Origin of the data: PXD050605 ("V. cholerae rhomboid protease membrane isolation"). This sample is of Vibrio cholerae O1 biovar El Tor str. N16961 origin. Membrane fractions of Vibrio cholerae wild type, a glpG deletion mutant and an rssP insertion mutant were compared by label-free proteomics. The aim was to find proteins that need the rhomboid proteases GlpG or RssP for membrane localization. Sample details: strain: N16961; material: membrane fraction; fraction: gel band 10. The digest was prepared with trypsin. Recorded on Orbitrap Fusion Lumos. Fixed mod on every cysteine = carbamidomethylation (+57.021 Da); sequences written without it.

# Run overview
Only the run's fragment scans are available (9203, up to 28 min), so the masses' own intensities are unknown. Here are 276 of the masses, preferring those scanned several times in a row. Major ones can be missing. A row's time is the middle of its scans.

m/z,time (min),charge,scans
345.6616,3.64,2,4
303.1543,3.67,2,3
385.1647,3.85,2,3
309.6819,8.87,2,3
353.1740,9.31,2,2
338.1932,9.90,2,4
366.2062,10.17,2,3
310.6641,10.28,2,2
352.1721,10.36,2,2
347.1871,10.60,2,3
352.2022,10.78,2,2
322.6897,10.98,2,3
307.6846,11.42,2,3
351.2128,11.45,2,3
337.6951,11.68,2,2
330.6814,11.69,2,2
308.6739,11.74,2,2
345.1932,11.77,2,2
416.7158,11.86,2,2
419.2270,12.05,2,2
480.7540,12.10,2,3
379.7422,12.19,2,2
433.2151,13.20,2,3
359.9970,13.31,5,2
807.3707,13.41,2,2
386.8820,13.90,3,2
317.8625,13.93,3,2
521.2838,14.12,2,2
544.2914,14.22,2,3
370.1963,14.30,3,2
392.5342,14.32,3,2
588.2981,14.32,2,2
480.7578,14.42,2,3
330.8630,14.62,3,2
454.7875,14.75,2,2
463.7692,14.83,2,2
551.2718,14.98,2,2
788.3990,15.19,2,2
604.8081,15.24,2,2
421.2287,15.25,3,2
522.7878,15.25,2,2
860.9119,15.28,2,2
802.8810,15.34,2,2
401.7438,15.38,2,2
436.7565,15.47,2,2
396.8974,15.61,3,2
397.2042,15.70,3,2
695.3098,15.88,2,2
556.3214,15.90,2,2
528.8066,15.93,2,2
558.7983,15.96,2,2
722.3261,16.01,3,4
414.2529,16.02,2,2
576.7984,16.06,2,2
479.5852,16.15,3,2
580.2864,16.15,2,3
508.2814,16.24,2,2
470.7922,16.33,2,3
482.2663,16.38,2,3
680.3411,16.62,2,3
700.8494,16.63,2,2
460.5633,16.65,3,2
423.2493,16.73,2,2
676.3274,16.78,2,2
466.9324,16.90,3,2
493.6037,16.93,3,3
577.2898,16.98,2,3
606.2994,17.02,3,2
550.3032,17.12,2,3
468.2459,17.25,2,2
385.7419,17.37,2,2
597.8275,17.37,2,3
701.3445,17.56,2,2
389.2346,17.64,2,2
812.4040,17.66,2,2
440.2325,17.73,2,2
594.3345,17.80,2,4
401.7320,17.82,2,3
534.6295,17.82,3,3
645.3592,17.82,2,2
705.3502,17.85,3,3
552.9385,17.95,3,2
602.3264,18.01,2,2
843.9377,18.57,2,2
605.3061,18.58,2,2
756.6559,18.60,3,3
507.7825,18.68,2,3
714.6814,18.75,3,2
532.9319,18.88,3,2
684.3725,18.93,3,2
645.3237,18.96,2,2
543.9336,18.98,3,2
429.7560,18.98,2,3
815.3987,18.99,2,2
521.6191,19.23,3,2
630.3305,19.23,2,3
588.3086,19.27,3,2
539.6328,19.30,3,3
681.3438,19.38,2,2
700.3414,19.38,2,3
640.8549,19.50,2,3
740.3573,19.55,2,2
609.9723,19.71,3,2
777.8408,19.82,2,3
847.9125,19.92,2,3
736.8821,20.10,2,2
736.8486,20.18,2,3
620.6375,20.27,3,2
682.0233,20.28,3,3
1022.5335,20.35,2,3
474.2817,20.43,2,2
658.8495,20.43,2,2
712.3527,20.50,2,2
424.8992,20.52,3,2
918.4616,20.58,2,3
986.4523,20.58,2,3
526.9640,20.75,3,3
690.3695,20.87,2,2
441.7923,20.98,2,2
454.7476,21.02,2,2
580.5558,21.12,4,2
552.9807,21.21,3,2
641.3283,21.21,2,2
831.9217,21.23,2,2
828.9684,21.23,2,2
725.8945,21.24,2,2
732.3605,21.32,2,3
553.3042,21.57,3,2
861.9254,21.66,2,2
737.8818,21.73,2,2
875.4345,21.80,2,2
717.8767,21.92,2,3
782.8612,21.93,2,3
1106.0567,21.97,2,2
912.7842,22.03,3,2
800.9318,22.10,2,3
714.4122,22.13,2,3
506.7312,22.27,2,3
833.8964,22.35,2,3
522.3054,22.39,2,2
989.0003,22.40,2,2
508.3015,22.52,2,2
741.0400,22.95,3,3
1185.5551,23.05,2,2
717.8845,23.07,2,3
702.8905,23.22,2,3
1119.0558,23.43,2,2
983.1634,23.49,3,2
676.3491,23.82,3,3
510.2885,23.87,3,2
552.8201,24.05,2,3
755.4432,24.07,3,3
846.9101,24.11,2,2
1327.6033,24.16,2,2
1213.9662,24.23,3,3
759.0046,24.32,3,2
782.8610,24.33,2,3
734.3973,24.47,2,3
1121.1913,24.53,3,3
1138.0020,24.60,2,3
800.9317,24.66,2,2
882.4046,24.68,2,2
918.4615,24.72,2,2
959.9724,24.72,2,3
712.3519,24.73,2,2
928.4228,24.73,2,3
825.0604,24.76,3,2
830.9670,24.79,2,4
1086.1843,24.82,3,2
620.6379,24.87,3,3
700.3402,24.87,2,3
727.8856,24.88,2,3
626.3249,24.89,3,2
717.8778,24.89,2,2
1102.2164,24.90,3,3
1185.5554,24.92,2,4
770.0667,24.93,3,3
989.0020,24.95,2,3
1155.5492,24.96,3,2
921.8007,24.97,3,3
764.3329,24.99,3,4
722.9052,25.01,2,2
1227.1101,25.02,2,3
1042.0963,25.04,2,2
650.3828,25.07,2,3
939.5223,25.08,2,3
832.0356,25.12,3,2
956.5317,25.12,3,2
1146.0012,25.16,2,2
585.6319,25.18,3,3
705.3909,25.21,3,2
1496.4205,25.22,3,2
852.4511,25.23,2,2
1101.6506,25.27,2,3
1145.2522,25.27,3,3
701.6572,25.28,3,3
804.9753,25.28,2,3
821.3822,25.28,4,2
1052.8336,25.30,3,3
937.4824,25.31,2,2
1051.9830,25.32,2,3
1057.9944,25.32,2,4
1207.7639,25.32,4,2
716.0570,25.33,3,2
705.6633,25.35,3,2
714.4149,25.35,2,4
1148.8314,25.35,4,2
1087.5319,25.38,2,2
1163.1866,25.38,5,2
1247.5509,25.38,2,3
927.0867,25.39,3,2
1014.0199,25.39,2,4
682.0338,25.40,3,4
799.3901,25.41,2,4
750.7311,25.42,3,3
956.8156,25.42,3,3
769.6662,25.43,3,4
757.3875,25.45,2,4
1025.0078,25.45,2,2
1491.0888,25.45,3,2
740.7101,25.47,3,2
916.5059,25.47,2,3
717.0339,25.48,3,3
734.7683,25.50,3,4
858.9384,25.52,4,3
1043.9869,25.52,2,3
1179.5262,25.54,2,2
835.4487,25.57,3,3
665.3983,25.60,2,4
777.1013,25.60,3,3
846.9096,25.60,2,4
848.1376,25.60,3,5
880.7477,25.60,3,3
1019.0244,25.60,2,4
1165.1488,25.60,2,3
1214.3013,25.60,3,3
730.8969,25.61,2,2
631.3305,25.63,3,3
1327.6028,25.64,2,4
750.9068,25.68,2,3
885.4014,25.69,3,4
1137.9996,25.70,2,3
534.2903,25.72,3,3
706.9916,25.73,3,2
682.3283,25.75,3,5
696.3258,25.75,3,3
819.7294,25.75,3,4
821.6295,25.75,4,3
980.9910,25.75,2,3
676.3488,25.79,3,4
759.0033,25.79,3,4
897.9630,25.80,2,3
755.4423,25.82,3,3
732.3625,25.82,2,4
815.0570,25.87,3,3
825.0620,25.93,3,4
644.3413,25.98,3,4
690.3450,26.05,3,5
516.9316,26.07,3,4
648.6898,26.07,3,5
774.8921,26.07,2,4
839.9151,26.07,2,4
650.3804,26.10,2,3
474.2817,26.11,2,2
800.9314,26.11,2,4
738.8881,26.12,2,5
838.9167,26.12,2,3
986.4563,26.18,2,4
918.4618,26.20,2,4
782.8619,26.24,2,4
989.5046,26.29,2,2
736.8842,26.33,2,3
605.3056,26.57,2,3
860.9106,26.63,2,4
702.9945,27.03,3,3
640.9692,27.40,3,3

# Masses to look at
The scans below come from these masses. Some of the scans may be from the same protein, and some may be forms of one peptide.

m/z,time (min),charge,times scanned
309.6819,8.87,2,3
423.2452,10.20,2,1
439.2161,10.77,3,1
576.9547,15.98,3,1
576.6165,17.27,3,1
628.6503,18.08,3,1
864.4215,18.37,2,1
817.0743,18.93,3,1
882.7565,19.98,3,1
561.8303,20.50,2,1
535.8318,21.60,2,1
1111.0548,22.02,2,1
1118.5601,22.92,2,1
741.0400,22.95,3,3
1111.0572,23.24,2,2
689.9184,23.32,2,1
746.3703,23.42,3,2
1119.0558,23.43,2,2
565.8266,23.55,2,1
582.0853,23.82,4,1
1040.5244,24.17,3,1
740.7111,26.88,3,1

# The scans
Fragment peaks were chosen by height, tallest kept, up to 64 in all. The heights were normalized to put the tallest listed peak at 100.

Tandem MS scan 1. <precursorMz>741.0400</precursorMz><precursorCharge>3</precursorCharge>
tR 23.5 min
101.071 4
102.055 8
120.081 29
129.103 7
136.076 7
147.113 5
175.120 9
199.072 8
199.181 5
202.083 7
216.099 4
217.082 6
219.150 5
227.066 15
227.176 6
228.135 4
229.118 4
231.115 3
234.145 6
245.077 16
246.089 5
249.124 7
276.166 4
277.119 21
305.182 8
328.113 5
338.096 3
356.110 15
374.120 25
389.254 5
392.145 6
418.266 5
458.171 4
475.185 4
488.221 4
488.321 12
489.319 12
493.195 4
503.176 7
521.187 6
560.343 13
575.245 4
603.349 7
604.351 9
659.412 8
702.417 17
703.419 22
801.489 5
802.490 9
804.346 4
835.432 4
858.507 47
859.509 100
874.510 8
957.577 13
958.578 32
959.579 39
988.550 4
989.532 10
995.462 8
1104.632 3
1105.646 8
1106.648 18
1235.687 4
Identified fragments: immonium Q 101.071, immonium E 102.055, y1-H2O 129.103, y1 147.113, y2 234.145, b2 246.089, y3 305.182, y4 418.266, b4 488.221, y6 560.343, b5 575.245, y7 659.412, b7 804.346, y9 874.510, y10 989.532
Putative IDs:
1. MNEISTQVSELN(+0.98)SQVAALASK	0.85

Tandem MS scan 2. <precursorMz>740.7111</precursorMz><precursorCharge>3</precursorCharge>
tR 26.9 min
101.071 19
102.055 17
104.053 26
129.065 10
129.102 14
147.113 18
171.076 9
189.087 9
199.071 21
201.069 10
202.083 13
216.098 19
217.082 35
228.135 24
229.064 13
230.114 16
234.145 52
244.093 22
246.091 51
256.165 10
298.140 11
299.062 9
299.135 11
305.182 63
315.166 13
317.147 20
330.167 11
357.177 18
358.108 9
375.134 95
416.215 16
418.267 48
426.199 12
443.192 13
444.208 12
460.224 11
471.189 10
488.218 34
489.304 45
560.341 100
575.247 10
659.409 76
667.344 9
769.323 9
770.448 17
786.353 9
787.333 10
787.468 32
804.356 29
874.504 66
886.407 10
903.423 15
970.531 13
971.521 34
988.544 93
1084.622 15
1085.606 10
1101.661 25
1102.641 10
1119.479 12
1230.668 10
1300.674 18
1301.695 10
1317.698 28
Compared with scan 1, the neutral mass is about 0.99 Da lighter. The peaks in common include that scan's b7, y1, y2, y3, y4, y6, y7 and y9. Moved by the same mass: that scan's y10 to 988.544.
Identified fragments: immonium Q 101.071, immonium E 102.055, immonium M 104.053, y1-H2O 129.102, y1 147.113, internal ST-H2O 171.076, internal ST 189.087, internal SE-H2O 199.071, internal NS 202.083, internal SQ 216.098, internal SE 217.082, internal QV 228.135, b2-NH3 229.064, internal TQ 230.114, y2 234.145, internal NE 244.093, b2 246.091, internal AAL 256.165, internal STQ-H2O 299.135, y3 305.182, internal QVS 315.166, internal STQ 317.147, internal EIS 330.167, internal NEI 357.177, b3-NH3 358.108, b3 375.134, internal STQV 416.215, y4 418.267, internal NEIS 444.208, a4 460.224, b4-NH3 471.189, b4 488.218, y5 489.304, y6 560.341, b5 575.247, y7 659.409, y8-NH3 770.448, b7-H2O 786.353, b7-NH3 787.333, y8 787.468, b7 804.356, y9 874.504, b8 903.423, y10-H2O 970.531, y10-NH3 971.521, y10 988.544, y12 1230.668, y13-NH3 1300.674, y13 1317.698
Putative IDs:
1. MNEISTQVSELNSQVAALASK	0.99

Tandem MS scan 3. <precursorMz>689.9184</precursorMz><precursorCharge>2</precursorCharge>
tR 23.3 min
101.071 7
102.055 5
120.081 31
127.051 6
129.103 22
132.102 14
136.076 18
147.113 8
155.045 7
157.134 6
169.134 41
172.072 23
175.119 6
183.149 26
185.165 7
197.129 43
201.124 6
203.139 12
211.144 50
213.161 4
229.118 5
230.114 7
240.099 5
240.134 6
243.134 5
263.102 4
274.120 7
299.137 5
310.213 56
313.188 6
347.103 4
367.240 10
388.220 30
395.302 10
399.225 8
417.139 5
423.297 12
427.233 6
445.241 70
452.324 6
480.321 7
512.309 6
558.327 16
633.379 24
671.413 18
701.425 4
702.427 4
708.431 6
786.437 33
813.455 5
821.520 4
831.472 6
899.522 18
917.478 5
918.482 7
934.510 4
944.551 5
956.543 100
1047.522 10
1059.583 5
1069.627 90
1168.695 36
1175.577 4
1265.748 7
Identified fragments: y1-H2O 129.103, y1 147.113, internal PV-CO 169.134, a2 183.149, internal VL-CO 185.165, internal PV 197.129, internal ID-CO 201.124, b2 211.144, internal VL 213.161, internal ID 229.118, internal GPGS 299.137, b3 310.213, y4 388.220, a4 395.302, internal LGID 399.225, b4 423.297, y5-H2O 427.233, y5 445.241, a5 452.324, b5 480.321, y6 558.327, y13^2+ 633.379, y7 671.413, b7 708.431, y8 786.437, b8 821.520, y9 899.522, y10 956.543, y11 1069.627, y12 1168.695, y13 1265.748
Putative IDs:
1. LPVLGIDLIGPGSK	0.99

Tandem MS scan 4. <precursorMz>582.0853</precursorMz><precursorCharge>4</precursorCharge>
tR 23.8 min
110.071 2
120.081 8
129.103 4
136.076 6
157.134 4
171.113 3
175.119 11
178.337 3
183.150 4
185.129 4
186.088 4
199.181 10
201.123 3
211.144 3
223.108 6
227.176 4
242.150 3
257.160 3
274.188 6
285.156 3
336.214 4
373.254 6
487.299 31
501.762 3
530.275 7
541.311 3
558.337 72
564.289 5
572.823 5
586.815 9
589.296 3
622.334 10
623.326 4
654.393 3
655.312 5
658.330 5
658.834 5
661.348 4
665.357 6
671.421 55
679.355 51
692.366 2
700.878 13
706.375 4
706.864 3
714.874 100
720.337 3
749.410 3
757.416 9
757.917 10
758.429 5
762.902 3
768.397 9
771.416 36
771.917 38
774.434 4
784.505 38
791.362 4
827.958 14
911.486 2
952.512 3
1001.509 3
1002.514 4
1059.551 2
Identified fragments: immonium H 110.071, immonium F 120.081, internal LA-CO 157.134, b2 171.113, y1 175.119, internal LP-CO 183.150, internal LA 185.129, internal AN 186.088, internal LL-CO 199.181, internal LP 211.144, internal LL 227.176, b3 242.150, y2-NH3 257.160, y2 274.188, internal ANV 285.156, y6^2+ 336.214, y3 373.254, y4 487.299, b9^2+ 501.762, b10^2+ 530.275, y5-NH3 541.311, y5 558.337, b11^2+ 586.815, b12^2+ 622.334, y6-NH3 654.393, y6 671.421, b13^2+ 679.355, b14^2+ 714.874, b15-NH3^2+ 762.902, b15^2+ 771.416, b15^2+ isotope 771.917, y7 784.505, b16^2+ 827.958, b9 1002.514
Putative IDs:
1. IGAEFHLPHGLANALLIANVVR	0.99

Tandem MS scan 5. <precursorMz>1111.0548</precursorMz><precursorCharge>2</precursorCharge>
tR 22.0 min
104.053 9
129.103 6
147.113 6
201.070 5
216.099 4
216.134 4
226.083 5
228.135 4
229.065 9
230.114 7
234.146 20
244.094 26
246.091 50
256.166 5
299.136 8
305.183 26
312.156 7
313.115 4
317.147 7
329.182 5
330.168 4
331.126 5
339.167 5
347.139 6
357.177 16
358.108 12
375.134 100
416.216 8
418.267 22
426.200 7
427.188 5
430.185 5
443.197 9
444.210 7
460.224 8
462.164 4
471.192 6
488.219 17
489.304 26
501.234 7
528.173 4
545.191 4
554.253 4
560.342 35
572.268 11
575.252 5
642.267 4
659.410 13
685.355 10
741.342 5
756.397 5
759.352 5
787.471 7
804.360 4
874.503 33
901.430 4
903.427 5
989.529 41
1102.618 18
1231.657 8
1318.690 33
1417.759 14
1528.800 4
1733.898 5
The same neutral mass as scan 1, at another charge. The peaks in common include that scan's y1, y2, y3, y4, y6, y7, y9 and y10.
Identified fragments: immonium M 104.053, y1-H2O 129.103, y1 147.113, internal SQ 216.099, y2-H2O 216.134, internal NE-H2O 226.083, internal QV 228.135, b2-NH3 229.065, internal TQ 230.114, y2 234.146, internal NE 244.094, b2 246.091, internal AAL 256.166, internal STQ-H2O 299.136, y3 305.183, internal EIS-H2O 312.156, internal N(+0.98)SQ-H2O 313.115, internal STQ 317.147, internal TQV 329.182, internal EIS 330.168, internal N(+0.98)SQ 331.126, internal NEI-H2O 339.167, a3 347.139, internal NEI 357.177, b3-NH3 358.108, b3 375.134, internal STQV 416.216, y4 418.267, internal NEIS 444.210, a4 460.224, b4-NH3 471.192, b4 488.219, y5 489.304, y6 560.342, b5 575.252, y7 659.410, y8 787.471, b7 804.360, y9 874.503, b8 903.427, y10 989.529, y11 1102.618, y12 1231.657, y13 1318.690, y14 1417.759, y15-NH3 1528.800, y17 1733.898
Putative IDs:
1. MNEISTQVSELN(+0.98)SQVAALASK	0.99

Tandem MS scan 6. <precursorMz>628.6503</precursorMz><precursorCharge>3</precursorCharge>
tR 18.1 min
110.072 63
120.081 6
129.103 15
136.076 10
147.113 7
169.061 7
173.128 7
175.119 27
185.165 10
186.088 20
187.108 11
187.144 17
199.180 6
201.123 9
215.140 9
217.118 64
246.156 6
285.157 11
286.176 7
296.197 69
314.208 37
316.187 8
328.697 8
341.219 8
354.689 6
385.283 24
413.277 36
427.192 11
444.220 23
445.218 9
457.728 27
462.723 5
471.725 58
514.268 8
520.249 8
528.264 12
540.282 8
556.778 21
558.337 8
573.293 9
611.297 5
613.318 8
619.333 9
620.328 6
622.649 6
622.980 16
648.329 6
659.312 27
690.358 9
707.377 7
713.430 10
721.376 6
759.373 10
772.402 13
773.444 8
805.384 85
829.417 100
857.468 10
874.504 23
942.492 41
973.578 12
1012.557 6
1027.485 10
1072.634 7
Identified fragments: immonium H 110.072, immonium Y 136.076, internal LS-CO 173.128, y1 175.119, internal LS 201.123, y4-NH3 427.192, y4 444.220, b8-H2O^2+ 462.723, b8^2+ 471.725, b4 520.249, b9^2+ 528.264, y10^2+ 540.282, b10^2+ 556.778, b11^2+ 613.318, parent-H2O^3+ 622.649, parent-NH3^3+ 622.980, b12-NH3^2+ 648.329, y6 659.312, b6 690.358, y7 772.402, b7 805.384, y8 829.417, y9 942.492
Putative IDs:
1. RYAEVADHLGLSQPGDR	0.99

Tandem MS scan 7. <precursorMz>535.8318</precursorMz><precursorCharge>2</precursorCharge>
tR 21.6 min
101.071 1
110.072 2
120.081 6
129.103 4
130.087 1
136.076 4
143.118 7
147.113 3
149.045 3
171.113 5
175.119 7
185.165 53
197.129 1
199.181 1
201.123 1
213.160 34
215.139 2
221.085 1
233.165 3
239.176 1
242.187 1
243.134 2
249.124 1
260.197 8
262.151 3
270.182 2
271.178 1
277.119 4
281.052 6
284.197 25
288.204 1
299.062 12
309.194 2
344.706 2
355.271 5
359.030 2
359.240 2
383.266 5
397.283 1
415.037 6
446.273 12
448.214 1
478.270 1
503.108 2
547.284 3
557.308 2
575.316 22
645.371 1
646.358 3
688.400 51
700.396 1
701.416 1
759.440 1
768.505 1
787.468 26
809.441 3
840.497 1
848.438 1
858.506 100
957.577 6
Identified fragments: internal VA-CO 143.118, internal VA 171.113, y1 175.119, a2 185.165, b2 213.160, internal IE-CO 215.139, internal IE 243.134, internal VAV 270.182, y2-NH3 271.178, b3 284.197, y2 288.204, y6^2+ 344.706, a4 355.271, y3 359.240, b4 383.266, y4 446.273, y5-H2O 557.308, y5 575.316, y6 688.400, y7 787.468, y8-H2O 840.497, y8 858.506, y9 957.577
Putative IDs:
1. LVAVIESALR	0.99

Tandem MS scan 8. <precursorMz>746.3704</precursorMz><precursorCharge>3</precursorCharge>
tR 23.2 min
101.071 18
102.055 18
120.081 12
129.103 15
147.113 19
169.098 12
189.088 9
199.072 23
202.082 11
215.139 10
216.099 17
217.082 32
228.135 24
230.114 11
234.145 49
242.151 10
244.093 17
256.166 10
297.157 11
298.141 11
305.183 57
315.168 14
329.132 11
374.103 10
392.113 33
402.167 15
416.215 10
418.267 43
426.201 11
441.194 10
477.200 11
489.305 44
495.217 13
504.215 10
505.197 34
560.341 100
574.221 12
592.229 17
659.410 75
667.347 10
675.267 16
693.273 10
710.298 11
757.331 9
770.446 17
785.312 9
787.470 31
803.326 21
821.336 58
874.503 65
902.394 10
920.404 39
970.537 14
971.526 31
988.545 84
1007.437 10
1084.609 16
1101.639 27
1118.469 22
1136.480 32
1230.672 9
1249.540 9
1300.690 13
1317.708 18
Against scan 1, this peptide measures about 15.99 Da heavier. The peaks in common include that scan's y1, y2, y3, y4, y6, y7 and y9.
Identified fragments: immonium Q 101.071, immonium E 102.055, y1-H2O 129.103, y1 147.113, internal ST 189.088, b2-CH4SO 199.072, internal NS 202.082, internal SQ 216.099, internal SE 217.082, internal QV 228.135, internal TQ 230.114, y2 234.145, internal VAA 242.151, internal AAL 256.166, internal QVS-H2O 297.157, y3 305.183, internal QVS 315.168, b3-H2O 374.103, b3 392.113, internal STQV 416.215, y4 418.267, a4 477.200, y5 489.305, b4 505.197, y6 560.341, b5-H2O 574.221, b5 592.229, y7 659.410, b6-H2O 675.267, b6 693.273, y8-NH3 770.446, y8 787.470, b7-H2O 803.326, b7 821.336, y9 874.503, b8-H2O 902.394, b8 920.404, y10-H2O 970.537, y10-NH3 971.526, y10 988.545, b9 1007.437, y11-NH3 1084.609, y11 1101.639, b10-H2O 1118.469, b10 1136.480, y12 1230.672, y13 1317.708
Putative IDs:
1. M(+15.99)N(+0.98)EISTQVSELNSQVAALASK	0.98

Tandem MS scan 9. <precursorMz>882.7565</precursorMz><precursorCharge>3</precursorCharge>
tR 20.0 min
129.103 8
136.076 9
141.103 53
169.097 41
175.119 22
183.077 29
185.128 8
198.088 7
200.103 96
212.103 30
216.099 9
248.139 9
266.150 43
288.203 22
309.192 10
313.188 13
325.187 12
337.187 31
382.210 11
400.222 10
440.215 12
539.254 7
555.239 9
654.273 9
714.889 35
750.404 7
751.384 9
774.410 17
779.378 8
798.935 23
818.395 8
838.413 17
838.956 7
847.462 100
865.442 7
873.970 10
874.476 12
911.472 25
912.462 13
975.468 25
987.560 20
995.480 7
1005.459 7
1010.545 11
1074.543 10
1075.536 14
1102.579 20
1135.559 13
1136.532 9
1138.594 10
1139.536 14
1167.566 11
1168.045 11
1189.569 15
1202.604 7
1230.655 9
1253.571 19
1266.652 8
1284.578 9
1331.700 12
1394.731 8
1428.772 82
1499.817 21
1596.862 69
Identified fragments: immonium Y 136.076, y1 175.119, b2-NH3 183.077, b2 200.103, y2 288.203, b3 313.188, internal LPN 325.187, internal PNLD 440.215, y6 751.384, y7-CH4SO 774.410, y7 838.413, y8-CH4SO 911.472, y8 975.468, y17^2+ 1005.459, y9-CH4SO 1010.545, y9 1074.543, y10-CH4SO 1138.594, y10 1202.604, y11-CH4SO 1266.652
Putative IDs:
1. AQLPNLDDSAYQQQVHSSM(+15.99)TQLR	0.90
Apparently also in the isolation window: APPAPTKDQELLSEIR/2 at m/z 882.98, with b2 169.097, b3 266.150, b4 337.187, y9 1102.579, y12 1428.772, y13 1499.817, y14 1596.862

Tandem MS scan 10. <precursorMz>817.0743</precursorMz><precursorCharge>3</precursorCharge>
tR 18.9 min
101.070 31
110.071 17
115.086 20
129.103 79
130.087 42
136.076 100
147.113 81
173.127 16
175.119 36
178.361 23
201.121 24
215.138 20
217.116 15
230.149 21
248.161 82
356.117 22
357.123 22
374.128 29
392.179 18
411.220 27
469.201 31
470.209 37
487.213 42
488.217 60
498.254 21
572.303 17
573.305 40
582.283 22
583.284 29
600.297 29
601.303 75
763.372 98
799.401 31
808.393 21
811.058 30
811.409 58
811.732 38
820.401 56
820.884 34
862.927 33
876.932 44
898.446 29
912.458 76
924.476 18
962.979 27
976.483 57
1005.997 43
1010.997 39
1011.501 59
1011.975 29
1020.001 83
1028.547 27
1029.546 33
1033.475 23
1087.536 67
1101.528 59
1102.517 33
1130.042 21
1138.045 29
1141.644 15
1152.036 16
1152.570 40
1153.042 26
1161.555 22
Identified fragments: immonium Q 101.070, a2 115.086, y1-H2O 129.103, y1-NH3 130.087, immonium Y 136.076, y1 147.113, y2-H2O 230.149, y2 248.161, y3 411.220, y4 498.254, b14^2+ 763.372, parent-H2O^3+ 811.058, parent-NH3^3+ 811.409, b15^2+ 820.401, b16^2+ 876.932, b9 898.446, b17^2+ 912.458, y8 924.476, b18^2+ 976.483, b19-H2O^2+ 1010.997, b19-NH3^2+ 1011.501, b19^2+ 1020.001, b20^2+ 1101.528, b21^2+ 1152.036, y10 1152.570
Putative IDs:
1. AAQEEAARANERIDNIAQSYTK	0.90

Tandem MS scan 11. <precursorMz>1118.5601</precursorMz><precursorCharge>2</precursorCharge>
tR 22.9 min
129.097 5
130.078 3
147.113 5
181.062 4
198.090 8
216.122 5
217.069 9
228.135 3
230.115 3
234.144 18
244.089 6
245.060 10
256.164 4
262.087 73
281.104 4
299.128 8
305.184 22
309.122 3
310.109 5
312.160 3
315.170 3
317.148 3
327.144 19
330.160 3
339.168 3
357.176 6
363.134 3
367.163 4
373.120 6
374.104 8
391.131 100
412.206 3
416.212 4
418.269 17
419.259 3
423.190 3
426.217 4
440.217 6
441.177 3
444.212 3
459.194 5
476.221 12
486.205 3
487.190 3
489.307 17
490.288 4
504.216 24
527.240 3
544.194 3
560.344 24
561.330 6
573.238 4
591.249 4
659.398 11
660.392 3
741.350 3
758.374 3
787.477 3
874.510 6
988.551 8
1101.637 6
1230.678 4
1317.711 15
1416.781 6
Against scan 8, this peptide measures about 0.98 Da lighter. The peaks in common include scan 8's y5, y6, y8, y9, y10, y11, y12 and y13. Shifted by that mass: that scan's b3 to 391.131, b4 to 504.216, b5 to 591.249.
Identified fragments: y1 147.113, b2-CH4SO 198.090, internal QV 228.135, internal TQ 230.115, y2 234.144, b2-NH3 245.060, b2 262.087, y3 305.184, internal QVS 315.170, internal STQ 317.148, a3 363.134, b3-H2O 373.120, b3-NH3 374.104, b3 391.131, y4 418.269, b4-CH4SO 440.217, internal NEIS 444.212, a4 476.221, b4-H2O 486.205, b4-NH3 487.190, y5 489.307, b4 504.216, y6 560.344, b5-H2O 573.238, b5 591.249, y8 787.477, y9 874.510, y10 988.551, y11 1101.637, y12 1230.678, y13 1317.711, y14 1416.781
Putative IDs:
1. M(+15.99)NEISTQVSELNSQVAALASK	0.99

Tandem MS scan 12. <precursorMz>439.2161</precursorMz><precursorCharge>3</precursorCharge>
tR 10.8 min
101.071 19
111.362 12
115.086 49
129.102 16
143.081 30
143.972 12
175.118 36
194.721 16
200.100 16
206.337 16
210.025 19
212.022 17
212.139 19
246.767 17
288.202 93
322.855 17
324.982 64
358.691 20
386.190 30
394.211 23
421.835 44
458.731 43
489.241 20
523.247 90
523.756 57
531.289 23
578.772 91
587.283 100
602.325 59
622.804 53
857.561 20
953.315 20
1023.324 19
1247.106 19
Identified fragments: immonium Q 101.071, a2 115.086, b2 143.081, y1 175.118, y6^2+ 358.691, y7^2+ 394.211, y8^2+ 458.731, y4 489.241, y10-NH3^2+ 578.772, y10^2+ 587.283, y11^2+ 622.804
Putative IDs:
1. AAQEEAARANER	0.99

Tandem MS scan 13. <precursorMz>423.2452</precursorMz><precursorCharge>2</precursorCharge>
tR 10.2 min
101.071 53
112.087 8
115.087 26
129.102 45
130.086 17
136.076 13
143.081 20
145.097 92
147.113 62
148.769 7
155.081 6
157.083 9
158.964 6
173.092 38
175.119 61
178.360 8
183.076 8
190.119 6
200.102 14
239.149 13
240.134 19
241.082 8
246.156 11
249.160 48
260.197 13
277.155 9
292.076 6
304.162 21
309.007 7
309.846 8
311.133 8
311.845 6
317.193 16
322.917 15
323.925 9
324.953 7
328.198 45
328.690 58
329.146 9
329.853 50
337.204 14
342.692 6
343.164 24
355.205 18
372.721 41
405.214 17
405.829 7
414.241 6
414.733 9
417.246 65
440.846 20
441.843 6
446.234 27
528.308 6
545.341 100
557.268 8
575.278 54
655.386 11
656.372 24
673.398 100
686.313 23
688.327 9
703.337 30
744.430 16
Identified fragments: immonium Q 101.071, immonium R-NH3 112.087, a2 145.097, b2-H2O 155.081, b2 173.092, y1 175.119, internal AQ 200.102, y2 304.162, y5-H2O^2+ 328.198, y5-NH3^2+ 328.690, y5^2+ 337.204, y6^2+ 372.721, parent-H2O^2+ 414.241, parent-NH3^2+ 414.733, y3 417.246, y4 545.341, y5-H2O 655.386, y5-NH3 656.372, y5 673.398, y6 744.430
Putative IDs:
1. TAQKIER	0.99
Apparently also in the isolation window: AAQEEAAR/2 at m/z 423.21, with b2 143.081, y2 246.156, y3 317.193, y4 446.234, y5 575.278, y6 703.337

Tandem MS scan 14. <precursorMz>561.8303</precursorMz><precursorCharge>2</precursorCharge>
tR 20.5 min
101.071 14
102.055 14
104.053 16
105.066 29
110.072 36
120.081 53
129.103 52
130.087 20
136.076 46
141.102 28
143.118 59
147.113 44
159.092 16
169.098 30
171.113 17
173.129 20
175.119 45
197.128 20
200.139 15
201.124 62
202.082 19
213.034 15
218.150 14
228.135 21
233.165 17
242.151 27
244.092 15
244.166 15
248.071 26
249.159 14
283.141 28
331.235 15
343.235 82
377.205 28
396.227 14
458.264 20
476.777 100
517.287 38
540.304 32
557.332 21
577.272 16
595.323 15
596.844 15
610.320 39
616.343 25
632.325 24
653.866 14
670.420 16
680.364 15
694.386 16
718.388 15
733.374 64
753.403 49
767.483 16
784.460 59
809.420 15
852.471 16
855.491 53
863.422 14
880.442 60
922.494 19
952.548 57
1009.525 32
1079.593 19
Identified fragments: y1-H2O 129.103, y1-NH3 130.087, a2 143.118, y1 147.113, b2 171.113, internal PAN 283.141, y3 343.235, internal LPAN 396.227, y4 458.264, y9^2+ 476.777, y5-NH3 540.304, y5 557.332, internal PANLVD 610.320, y6 670.420, y7 784.460, y8 855.491, y9 952.548
Putative IDs:
1. GLPANLVDPVK	0.99

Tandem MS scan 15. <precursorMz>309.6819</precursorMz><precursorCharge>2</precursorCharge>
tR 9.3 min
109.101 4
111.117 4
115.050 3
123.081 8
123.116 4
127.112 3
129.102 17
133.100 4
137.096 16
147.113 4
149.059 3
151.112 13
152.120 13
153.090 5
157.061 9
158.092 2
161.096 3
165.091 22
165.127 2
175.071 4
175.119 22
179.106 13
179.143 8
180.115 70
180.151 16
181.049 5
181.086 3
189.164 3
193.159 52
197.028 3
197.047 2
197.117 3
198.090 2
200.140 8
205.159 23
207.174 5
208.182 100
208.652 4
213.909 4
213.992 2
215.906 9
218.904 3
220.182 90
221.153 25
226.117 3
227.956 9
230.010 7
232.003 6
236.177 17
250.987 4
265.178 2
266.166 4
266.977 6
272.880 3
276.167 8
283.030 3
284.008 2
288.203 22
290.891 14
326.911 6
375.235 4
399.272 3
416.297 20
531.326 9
Identified fragments: none made
Putative IDs: no reliable match

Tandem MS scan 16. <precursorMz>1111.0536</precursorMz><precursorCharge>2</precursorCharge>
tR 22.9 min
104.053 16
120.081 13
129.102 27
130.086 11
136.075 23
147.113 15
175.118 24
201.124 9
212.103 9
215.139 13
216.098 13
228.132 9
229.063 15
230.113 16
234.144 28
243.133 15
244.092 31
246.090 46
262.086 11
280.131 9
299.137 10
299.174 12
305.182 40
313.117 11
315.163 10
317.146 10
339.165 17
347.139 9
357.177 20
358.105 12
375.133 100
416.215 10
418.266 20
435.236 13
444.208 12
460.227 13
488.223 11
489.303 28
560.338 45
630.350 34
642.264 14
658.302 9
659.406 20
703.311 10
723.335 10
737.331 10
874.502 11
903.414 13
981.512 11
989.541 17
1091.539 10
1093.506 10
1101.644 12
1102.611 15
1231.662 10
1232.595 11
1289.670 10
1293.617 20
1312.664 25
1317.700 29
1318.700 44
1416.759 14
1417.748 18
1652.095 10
Same precursor as scan 5. The peaks in common include scan 5's y6, y7, y9, y10, y11, y12, y13 and y14.
Identified fragments: immonium M 104.053, y1-H2O 129.102, y1-NH3 130.086, y1 147.113, internal IS 201.124, internal TQ-H2O 212.103, internal EI-CO 215.139, internal SQ 216.098, internal QV 228.132, b2-NH3 229.063, internal TQ 230.113, y2 234.144, internal EI 243.133, internal NE 244.092, b2 246.090, internal STQ-H2O 299.137, internal QVA 299.174, y3 305.182, internal STQ 317.146, internal NEI-H2O 339.165, a3 347.139, internal NEI 357.177, b3-NH3 358.105, b3 375.133, internal STQV 416.215, y4 418.266, internal NEIS 444.208, b4 488.223, y5 489.303, y6 560.338, y7 659.406, y9 874.502, b8 903.414, y10 989.541, y11 1102.611, y12 1231.662, b11 1232.595, y13 1318.700, y14 1417.748
Putative IDs:
1. MNEISTQVSELN(+0.98)SQVAALASK	0.98

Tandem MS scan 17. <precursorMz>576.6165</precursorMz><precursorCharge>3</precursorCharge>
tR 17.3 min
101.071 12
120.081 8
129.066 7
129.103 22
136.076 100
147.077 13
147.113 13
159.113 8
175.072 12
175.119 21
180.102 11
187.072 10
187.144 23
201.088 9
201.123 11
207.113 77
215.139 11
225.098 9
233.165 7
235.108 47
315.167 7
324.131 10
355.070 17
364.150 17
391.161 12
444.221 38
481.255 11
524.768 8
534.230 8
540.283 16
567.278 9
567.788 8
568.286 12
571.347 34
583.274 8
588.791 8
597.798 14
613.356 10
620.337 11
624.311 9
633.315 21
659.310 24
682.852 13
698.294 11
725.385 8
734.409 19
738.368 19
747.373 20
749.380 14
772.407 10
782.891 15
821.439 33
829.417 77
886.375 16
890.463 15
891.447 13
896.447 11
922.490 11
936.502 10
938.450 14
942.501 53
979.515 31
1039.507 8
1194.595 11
Against scan 6, the neutral mass is about 156.10 Da lighter. Shared peaks include scan 6's y1, y4, y6, y8, y9 and y10^2+. Shifted by that mass: scan 6's b4 to 364.150 (b3 here).
Identified fragments: immonium Q 101.071, immonium Y 136.076, y1 175.119, internal AD 187.072, internal AE 201.088, internal LS 201.123, a2 207.113, b2 235.108, internal ADH 324.131, b3 364.150, y4 444.221, y10^2+ 540.283, y11-H2O^2+ 588.791, y11^2+ 597.798, y12-H2O^2+ 624.311, y12^2+ 633.315, y6 659.310, y13^2+ 682.852, y14-H2O^2+ 738.368, y14^2+ 747.373, y15^2+ 782.891, y8 829.417, y9 942.501, y11 1194.595
Putative IDs:
1. YAEVADHLGLSQPGDR	0.99

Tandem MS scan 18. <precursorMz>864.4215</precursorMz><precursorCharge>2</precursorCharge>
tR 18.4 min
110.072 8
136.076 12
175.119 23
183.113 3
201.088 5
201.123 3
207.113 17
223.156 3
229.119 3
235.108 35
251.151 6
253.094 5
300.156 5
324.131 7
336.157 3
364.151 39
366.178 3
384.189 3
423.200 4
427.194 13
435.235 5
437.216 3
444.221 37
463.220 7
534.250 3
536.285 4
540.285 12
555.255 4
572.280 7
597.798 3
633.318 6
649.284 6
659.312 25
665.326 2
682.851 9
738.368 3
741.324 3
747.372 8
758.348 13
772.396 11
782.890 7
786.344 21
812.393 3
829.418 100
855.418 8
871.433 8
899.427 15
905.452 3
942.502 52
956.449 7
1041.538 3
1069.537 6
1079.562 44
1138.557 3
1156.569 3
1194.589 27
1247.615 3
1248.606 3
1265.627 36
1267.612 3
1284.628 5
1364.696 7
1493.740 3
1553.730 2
The same neutral mass as scan 17, in a different charge state. Recurring here: that scan's y9, y10^2+, y11, y11^2+, y12^2+, y13^2+, y14^2+ and y15^2+.
Identified fragments: immonium H 110.072, immonium Y 136.076, y1 175.119, internal LS-H2O 183.113, internal AE 201.088, internal LS 201.123, a2 207.113, internal HL-CO 223.156, internal EV 229.119, b2 235.108, internal HL 251.151, internal DH 253.094, internal AEV 300.156, internal ADH 324.131, a3 336.157, b3 364.151, internal DHL 366.178, internal VADH 423.200, y4-NH3 427.194, internal ADHL 437.216, y4 444.221, b4 463.220, y10^2+ 540.285, y5-NH3 555.255, y5 572.280, y11^2+ 597.798, y12^2+ 633.318, b6 649.284, y6 659.312, y13^2+ 682.851, y14-H2O^2+ 738.368, y14^2+ 747.372, a7 758.348, y7 772.396, y15^2+ 782.890, b7 786.344, y8-NH3 812.393, y8 829.418, parent-H2O^2+ 855.418, a8 871.433, b8 899.427, y9 942.502, b9 956.449, a10 1041.538, b10 1069.537, y10 1079.562, b11-H2O 1138.557, b11 1156.569, y11 1194.589, y12-H2O 1247.615, y12-NH3 1248.606, y12 1265.627, b12 1284.628, y13 1364.696, y14 1493.740, b15 1553.730
Putative IDs:
1. YAEVADHLGLSQPGDR	0.99

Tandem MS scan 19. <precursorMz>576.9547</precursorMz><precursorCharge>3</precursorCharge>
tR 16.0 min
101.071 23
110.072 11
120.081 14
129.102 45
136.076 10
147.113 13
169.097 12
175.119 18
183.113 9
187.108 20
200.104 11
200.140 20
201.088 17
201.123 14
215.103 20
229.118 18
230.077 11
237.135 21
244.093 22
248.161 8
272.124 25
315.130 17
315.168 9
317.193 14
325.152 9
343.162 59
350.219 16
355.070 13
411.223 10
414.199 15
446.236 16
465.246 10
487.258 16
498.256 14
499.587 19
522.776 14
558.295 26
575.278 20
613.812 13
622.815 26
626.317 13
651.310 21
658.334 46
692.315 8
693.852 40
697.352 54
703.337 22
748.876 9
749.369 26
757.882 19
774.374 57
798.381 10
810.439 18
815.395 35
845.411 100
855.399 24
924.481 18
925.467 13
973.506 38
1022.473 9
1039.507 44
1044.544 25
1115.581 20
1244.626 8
Identified fragments: immonium Q 101.071, y1 175.119, a2 187.108, internal QA 200.104, internal AK 200.140, internal AE 201.088, b2 215.103, internal DQ 244.093, internal AAE 272.124, internal DQA 315.130, a3 315.168, y3 317.193, b3-H2O 325.152, b3 343.162, b4 414.199, y4 446.236, y9^2+ 487.258, y10^2+ 522.776, y11^2+ 558.295, y5 575.278, y12-H2O^2+ 613.812, y12^2+ 622.815, y13^2+ 658.334, y14^2+ 693.852, y6 703.337, y15-H2O^2+ 748.876, y15-NH3^2+ 749.369, y15^2+ 757.882, y7 774.374, y16^2+ 815.395, y8 845.411, y9 973.506, y10 1044.544, y11 1115.581, y12 1244.626
Putative IDs:
1. VDQAAEAAKAAQEEAAR	0.99
Apparently also in the isolation window: IDNIAQSYTK/2 at m/z 576.80, with y1 147.113, b2 229.118, y2 248.161, y3 411.223, y4 498.256, y5 626.317, y6 697.352, y7 810.439, y8 924.481, y9 1039.507

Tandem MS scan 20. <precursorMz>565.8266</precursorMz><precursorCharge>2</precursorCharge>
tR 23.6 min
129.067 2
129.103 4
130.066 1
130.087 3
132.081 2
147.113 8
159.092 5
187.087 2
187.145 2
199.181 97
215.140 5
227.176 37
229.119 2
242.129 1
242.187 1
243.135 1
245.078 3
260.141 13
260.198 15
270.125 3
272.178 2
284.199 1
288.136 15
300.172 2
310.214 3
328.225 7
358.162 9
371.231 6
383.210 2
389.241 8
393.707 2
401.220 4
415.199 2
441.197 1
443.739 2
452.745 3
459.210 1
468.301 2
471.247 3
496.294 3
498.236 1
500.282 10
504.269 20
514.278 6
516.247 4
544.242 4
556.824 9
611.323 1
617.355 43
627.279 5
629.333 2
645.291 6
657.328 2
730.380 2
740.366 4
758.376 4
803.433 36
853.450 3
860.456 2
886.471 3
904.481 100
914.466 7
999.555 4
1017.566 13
Identified fragments: y1-H2O 129.103, y1-NH3 130.087, y1 147.113, immonium W 159.092, internal LT-CO 187.145, a2 199.181, internal LT 215.140, b2 227.176, internal LD 229.119, y2-H2O 242.187, internal EL 243.135, internal DE 245.078, internal TW-CO 260.141, y2 260.198, internal TW-H2O 270.125, internal TW 288.136, y5-H2O^2+ 300.172, b3-H2O 310.214, b3 328.225, internal LDE 358.162, y3-H2O 371.231, internal LTW-H2O 383.210, y3 389.241, y6-NH3^2+ 393.707, internal LTW 401.220, internal WLD 415.199, y7-H2O^2+ 443.739, y7^2+ 452.745, internal LDEL 471.247, b4-H2O 496.294, y8-H2O^2+ 500.282, y4 504.269, internal TWLD 516.247, internal WLDE 544.242, parent-H2O^2+ 556.824, y5 617.355, y6 803.433, b7-H2O 853.450, y7-H2O 886.471, y7 904.481, y8-H2O 999.555, y8 1017.566
Putative IDs:
1. LLTWLDELK	0.99

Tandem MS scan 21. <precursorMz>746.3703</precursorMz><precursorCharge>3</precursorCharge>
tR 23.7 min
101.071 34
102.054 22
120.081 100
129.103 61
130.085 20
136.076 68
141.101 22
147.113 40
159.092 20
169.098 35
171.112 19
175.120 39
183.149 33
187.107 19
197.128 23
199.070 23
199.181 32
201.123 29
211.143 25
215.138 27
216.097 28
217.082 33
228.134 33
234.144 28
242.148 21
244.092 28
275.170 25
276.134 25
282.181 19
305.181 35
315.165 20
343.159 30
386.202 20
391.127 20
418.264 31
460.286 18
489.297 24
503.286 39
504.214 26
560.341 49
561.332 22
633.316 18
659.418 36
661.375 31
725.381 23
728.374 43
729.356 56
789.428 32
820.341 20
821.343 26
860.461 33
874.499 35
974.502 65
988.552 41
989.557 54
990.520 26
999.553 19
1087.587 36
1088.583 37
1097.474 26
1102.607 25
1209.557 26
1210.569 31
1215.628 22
Same precursor as scan 8. A modification may sit on another residue here, which would move the fragments between the two sites. The peaks in common include scan 8's y2, y3, y4, y5, y6, y7, y9 and y10.
Identified fragments: immonium Q 101.071, immonium E 102.054, y1-H2O 129.103, y1-NH3 130.085, y1 147.113, y4-NH3^2+ 201.123, y2 234.144, y3 305.181, internal LNS 315.165, internal SQVA 386.202, b3 391.127, y4 418.264, y5 489.297, b4 504.214, y6 560.341, y7 659.418, b7 821.343, y9 874.499, y10 988.552
Putative IDs:
1. M(+15.99)NEISTQ(+0.98)VSELNSQVAALASK	0.55
2. M(+15.99)NEISTQVSELN(+0.98)SQVAALASK	0.30
3. M(+15.99)NEISTQVSELNSQVAALASK at M+1	0.05

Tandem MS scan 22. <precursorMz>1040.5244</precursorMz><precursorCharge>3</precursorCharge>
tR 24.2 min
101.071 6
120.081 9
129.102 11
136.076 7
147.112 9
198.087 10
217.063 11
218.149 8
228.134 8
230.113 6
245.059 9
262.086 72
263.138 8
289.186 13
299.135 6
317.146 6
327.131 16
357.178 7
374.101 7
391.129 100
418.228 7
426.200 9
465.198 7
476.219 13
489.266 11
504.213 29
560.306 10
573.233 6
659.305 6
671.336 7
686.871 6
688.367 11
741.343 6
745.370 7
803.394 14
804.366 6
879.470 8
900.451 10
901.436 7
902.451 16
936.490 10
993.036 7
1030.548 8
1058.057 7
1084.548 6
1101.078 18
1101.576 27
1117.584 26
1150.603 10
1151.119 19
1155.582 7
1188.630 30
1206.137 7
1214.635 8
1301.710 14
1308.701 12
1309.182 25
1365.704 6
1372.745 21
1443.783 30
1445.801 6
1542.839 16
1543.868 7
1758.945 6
Against scan 11, the neutral mass is about 883.45 Da heavier. The peaks in common include scan 11's b2, b3, b4 and y1. Moved by the same mass: that scan's y2 to 1117.584 (y11 here), y3 to 1188.630 (y12 here), y4 to 1301.710 (y13 here), y5 to 1372.745 (y14 here), y6 to 1443.783 (y15 here).
Identified fragments: immonium Q 101.071, y1-H2O 129.102, y1 147.112, b2-CH4SO 198.087, y2 218.149, internal QV 228.134, internal TQ 230.113, b2-NH3 245.059, b2 262.086, y3 289.186, internal STQ-H2O 299.135, internal STQ 317.146, b3-CH4SO 327.131, internal NEI 357.178, b3-NH3 374.101, b3 391.129, y4 418.228, a4 476.219, y5 489.266, b4 504.213, y6 560.306, b5-H2O 573.233, y7-NH3 671.336, y14^2+ 686.871, y7 688.367, y8 803.394, y18^2+ 879.470, y9 902.451, y19^2+ 936.490, y20^2+ 993.036, y10 1030.548, y22^2+ 1101.078, y22^2+ isotope 1101.576, y11 1117.584, y23^2+ 1150.603, y12 1188.630, y24-NH3^2+ 1206.137, y24^2+ 1214.635, y13 1301.710, y26^2+ 1308.701, y14 1372.745, y15 1443.783, y16 1542.839
Putative IDs:
1. M(+15.99)NEISTQVSELNSQVAALASKVDQAAEAAK	0.99

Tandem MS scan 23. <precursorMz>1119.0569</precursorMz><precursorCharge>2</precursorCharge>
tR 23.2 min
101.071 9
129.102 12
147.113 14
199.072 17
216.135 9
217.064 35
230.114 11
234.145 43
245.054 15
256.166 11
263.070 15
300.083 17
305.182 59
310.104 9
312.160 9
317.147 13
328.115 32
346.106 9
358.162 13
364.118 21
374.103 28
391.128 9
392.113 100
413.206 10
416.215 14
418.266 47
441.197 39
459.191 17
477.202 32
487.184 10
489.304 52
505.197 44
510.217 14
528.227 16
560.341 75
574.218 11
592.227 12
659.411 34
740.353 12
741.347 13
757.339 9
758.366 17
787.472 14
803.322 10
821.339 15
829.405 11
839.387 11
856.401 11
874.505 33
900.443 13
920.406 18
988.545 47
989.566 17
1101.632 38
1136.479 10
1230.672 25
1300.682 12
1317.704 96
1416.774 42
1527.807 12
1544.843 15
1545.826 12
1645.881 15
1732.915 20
Same neutral mass as scan 8, in a different charge state and at about the same time. Shared peaks include that scan's y6, y7, y8, y9, y10, y11, y12 and y13.
Identified fragments: immonium Q 101.071, y1-H2O 129.102, y1 147.113, b2-CH4SO 199.072, y2-H2O 216.135, internal TQ 230.114, y2 234.145, internal AAL 256.166, b2 263.070, y3 305.182, internal STQ 317.147, b3-CH4SO 328.115, internal N(+0.98)EI 358.162, a3 364.118, b3-H2O 374.103, b3 392.113, internal STQV 416.215, y4 418.266, b4-CH4SO 441.197, a4 477.202, b4-H2O 487.184, y5 489.304, b4 505.197, y6 560.341, b5-H2O 574.218, b5 592.227, y7 659.411, b7-CH4SO 757.339, y8 787.472, b7-H2O 803.322, b7 821.339, b8-CH4SO 856.401, y9 874.505, b8 920.406, y10 988.545, y11 1101.632, b10 1136.479, y12 1230.672, y13-NH3 1300.682, y13 1317.704, y14 1416.774, y15-NH3 1527.807, y15 1544.843, y16 1645.881, y17 1732.915
Putative IDs:
1. M(+15.99)N(+0.98)EISTQVSELNSQVAALASK	0.99

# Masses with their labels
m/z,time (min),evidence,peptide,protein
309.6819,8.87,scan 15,unknown,-
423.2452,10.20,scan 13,TAQKIER,Aldehyde-alcohol dehydrogenase (Q9KQG5)
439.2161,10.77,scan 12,AAQEEAARANER,lpp
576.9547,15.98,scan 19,VDQAAEAAKAAQEEAAR,lpp
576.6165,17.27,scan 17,YAEVADHLGLSQPGDR,Aldehyde-alcohol dehydrogenase (Q9KQG5)
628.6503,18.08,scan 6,RYAEVADHLGLSQPGDR,Aldehyde-alcohol dehydrogenase (Q9KQG5)
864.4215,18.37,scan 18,YAEVADHLGLSQPGDR,Aldehyde-alcohol dehydrogenase (Q9KQG5)
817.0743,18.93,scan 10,AAQEEAARANERIDNIAQSYTK,lpp
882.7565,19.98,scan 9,AQLPNLDDSAYQQQVHSSM(+15.99)TQLR,Bifunctional aspartokinase/homoserine dehydrogenase (Q9KPK3)
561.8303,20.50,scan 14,GLPANLVDPVK,Bifunctional aspartokinase/homoserine dehydrogenase (Q9KPK3)
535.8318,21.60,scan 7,LVAVIESALR,Bifunctional aspartokinase/homoserine dehydrogenase (Q9KPK3)
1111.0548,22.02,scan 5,MNEISTQVSELN(+0.98)SQVAALASK,lpp
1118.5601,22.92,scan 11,M(+15.99)NEISTQVSELNSQVAALASK,lpp
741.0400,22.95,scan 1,MNEISTQVSELN(+0.98)SQVAALASK,lpp
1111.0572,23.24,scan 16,MNEISTQVSELN(+0.98)SQVAALASK,lpp
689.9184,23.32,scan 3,LPVLGIDLIGPGSK,Stringent starvation protein A (Q9KUE5)
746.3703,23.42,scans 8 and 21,M(+15.99)N(+0.98)EISTQVSELNSQVAALASK,lpp
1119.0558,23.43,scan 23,M(+15.99)N(+0.98)EISTQVSELNSQVAALASK,lpp
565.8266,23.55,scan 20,LLTWLDELK,Aldehyde-alcohol dehydrogenase (Q9KQG5)
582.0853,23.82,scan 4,IGAEFHLPHGLANALLIANVVR,Aldehyde-alcohol dehydrogenase (Q9KQG5)
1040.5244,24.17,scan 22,M(+15.99)NEISTQVSELNSQVAALASKVDQAAEAAK,lpp
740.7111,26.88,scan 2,MNEISTQVSELNSQVAALASK,lpp

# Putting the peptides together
- Scans 1, 2, 5, 8, 10, 11, 12, 16, 19, 21, 22 and 23: 5 peptides of Major outer membrane lipoprotein Lpp (lpp, Q9KNA6). These scans cover residues 68-119 of its 119 residues.
- Scans 4, 6, 13, 17, 18 and 20: 5 peptides of Aldehyde-alcohol dehydrogenase (VC_2033, Q9KQG5). These scans cover residues 728-749 and 773-805 of its 894 residues.
- Scans 7, 9 and 14: 3 peptides of Bifunctional aspartokinase/homoserine dehydrogenase (VC_2364, Q9KPK3). These scans cover residues 53-62, 86-108 and 148-158 of its 825 residues.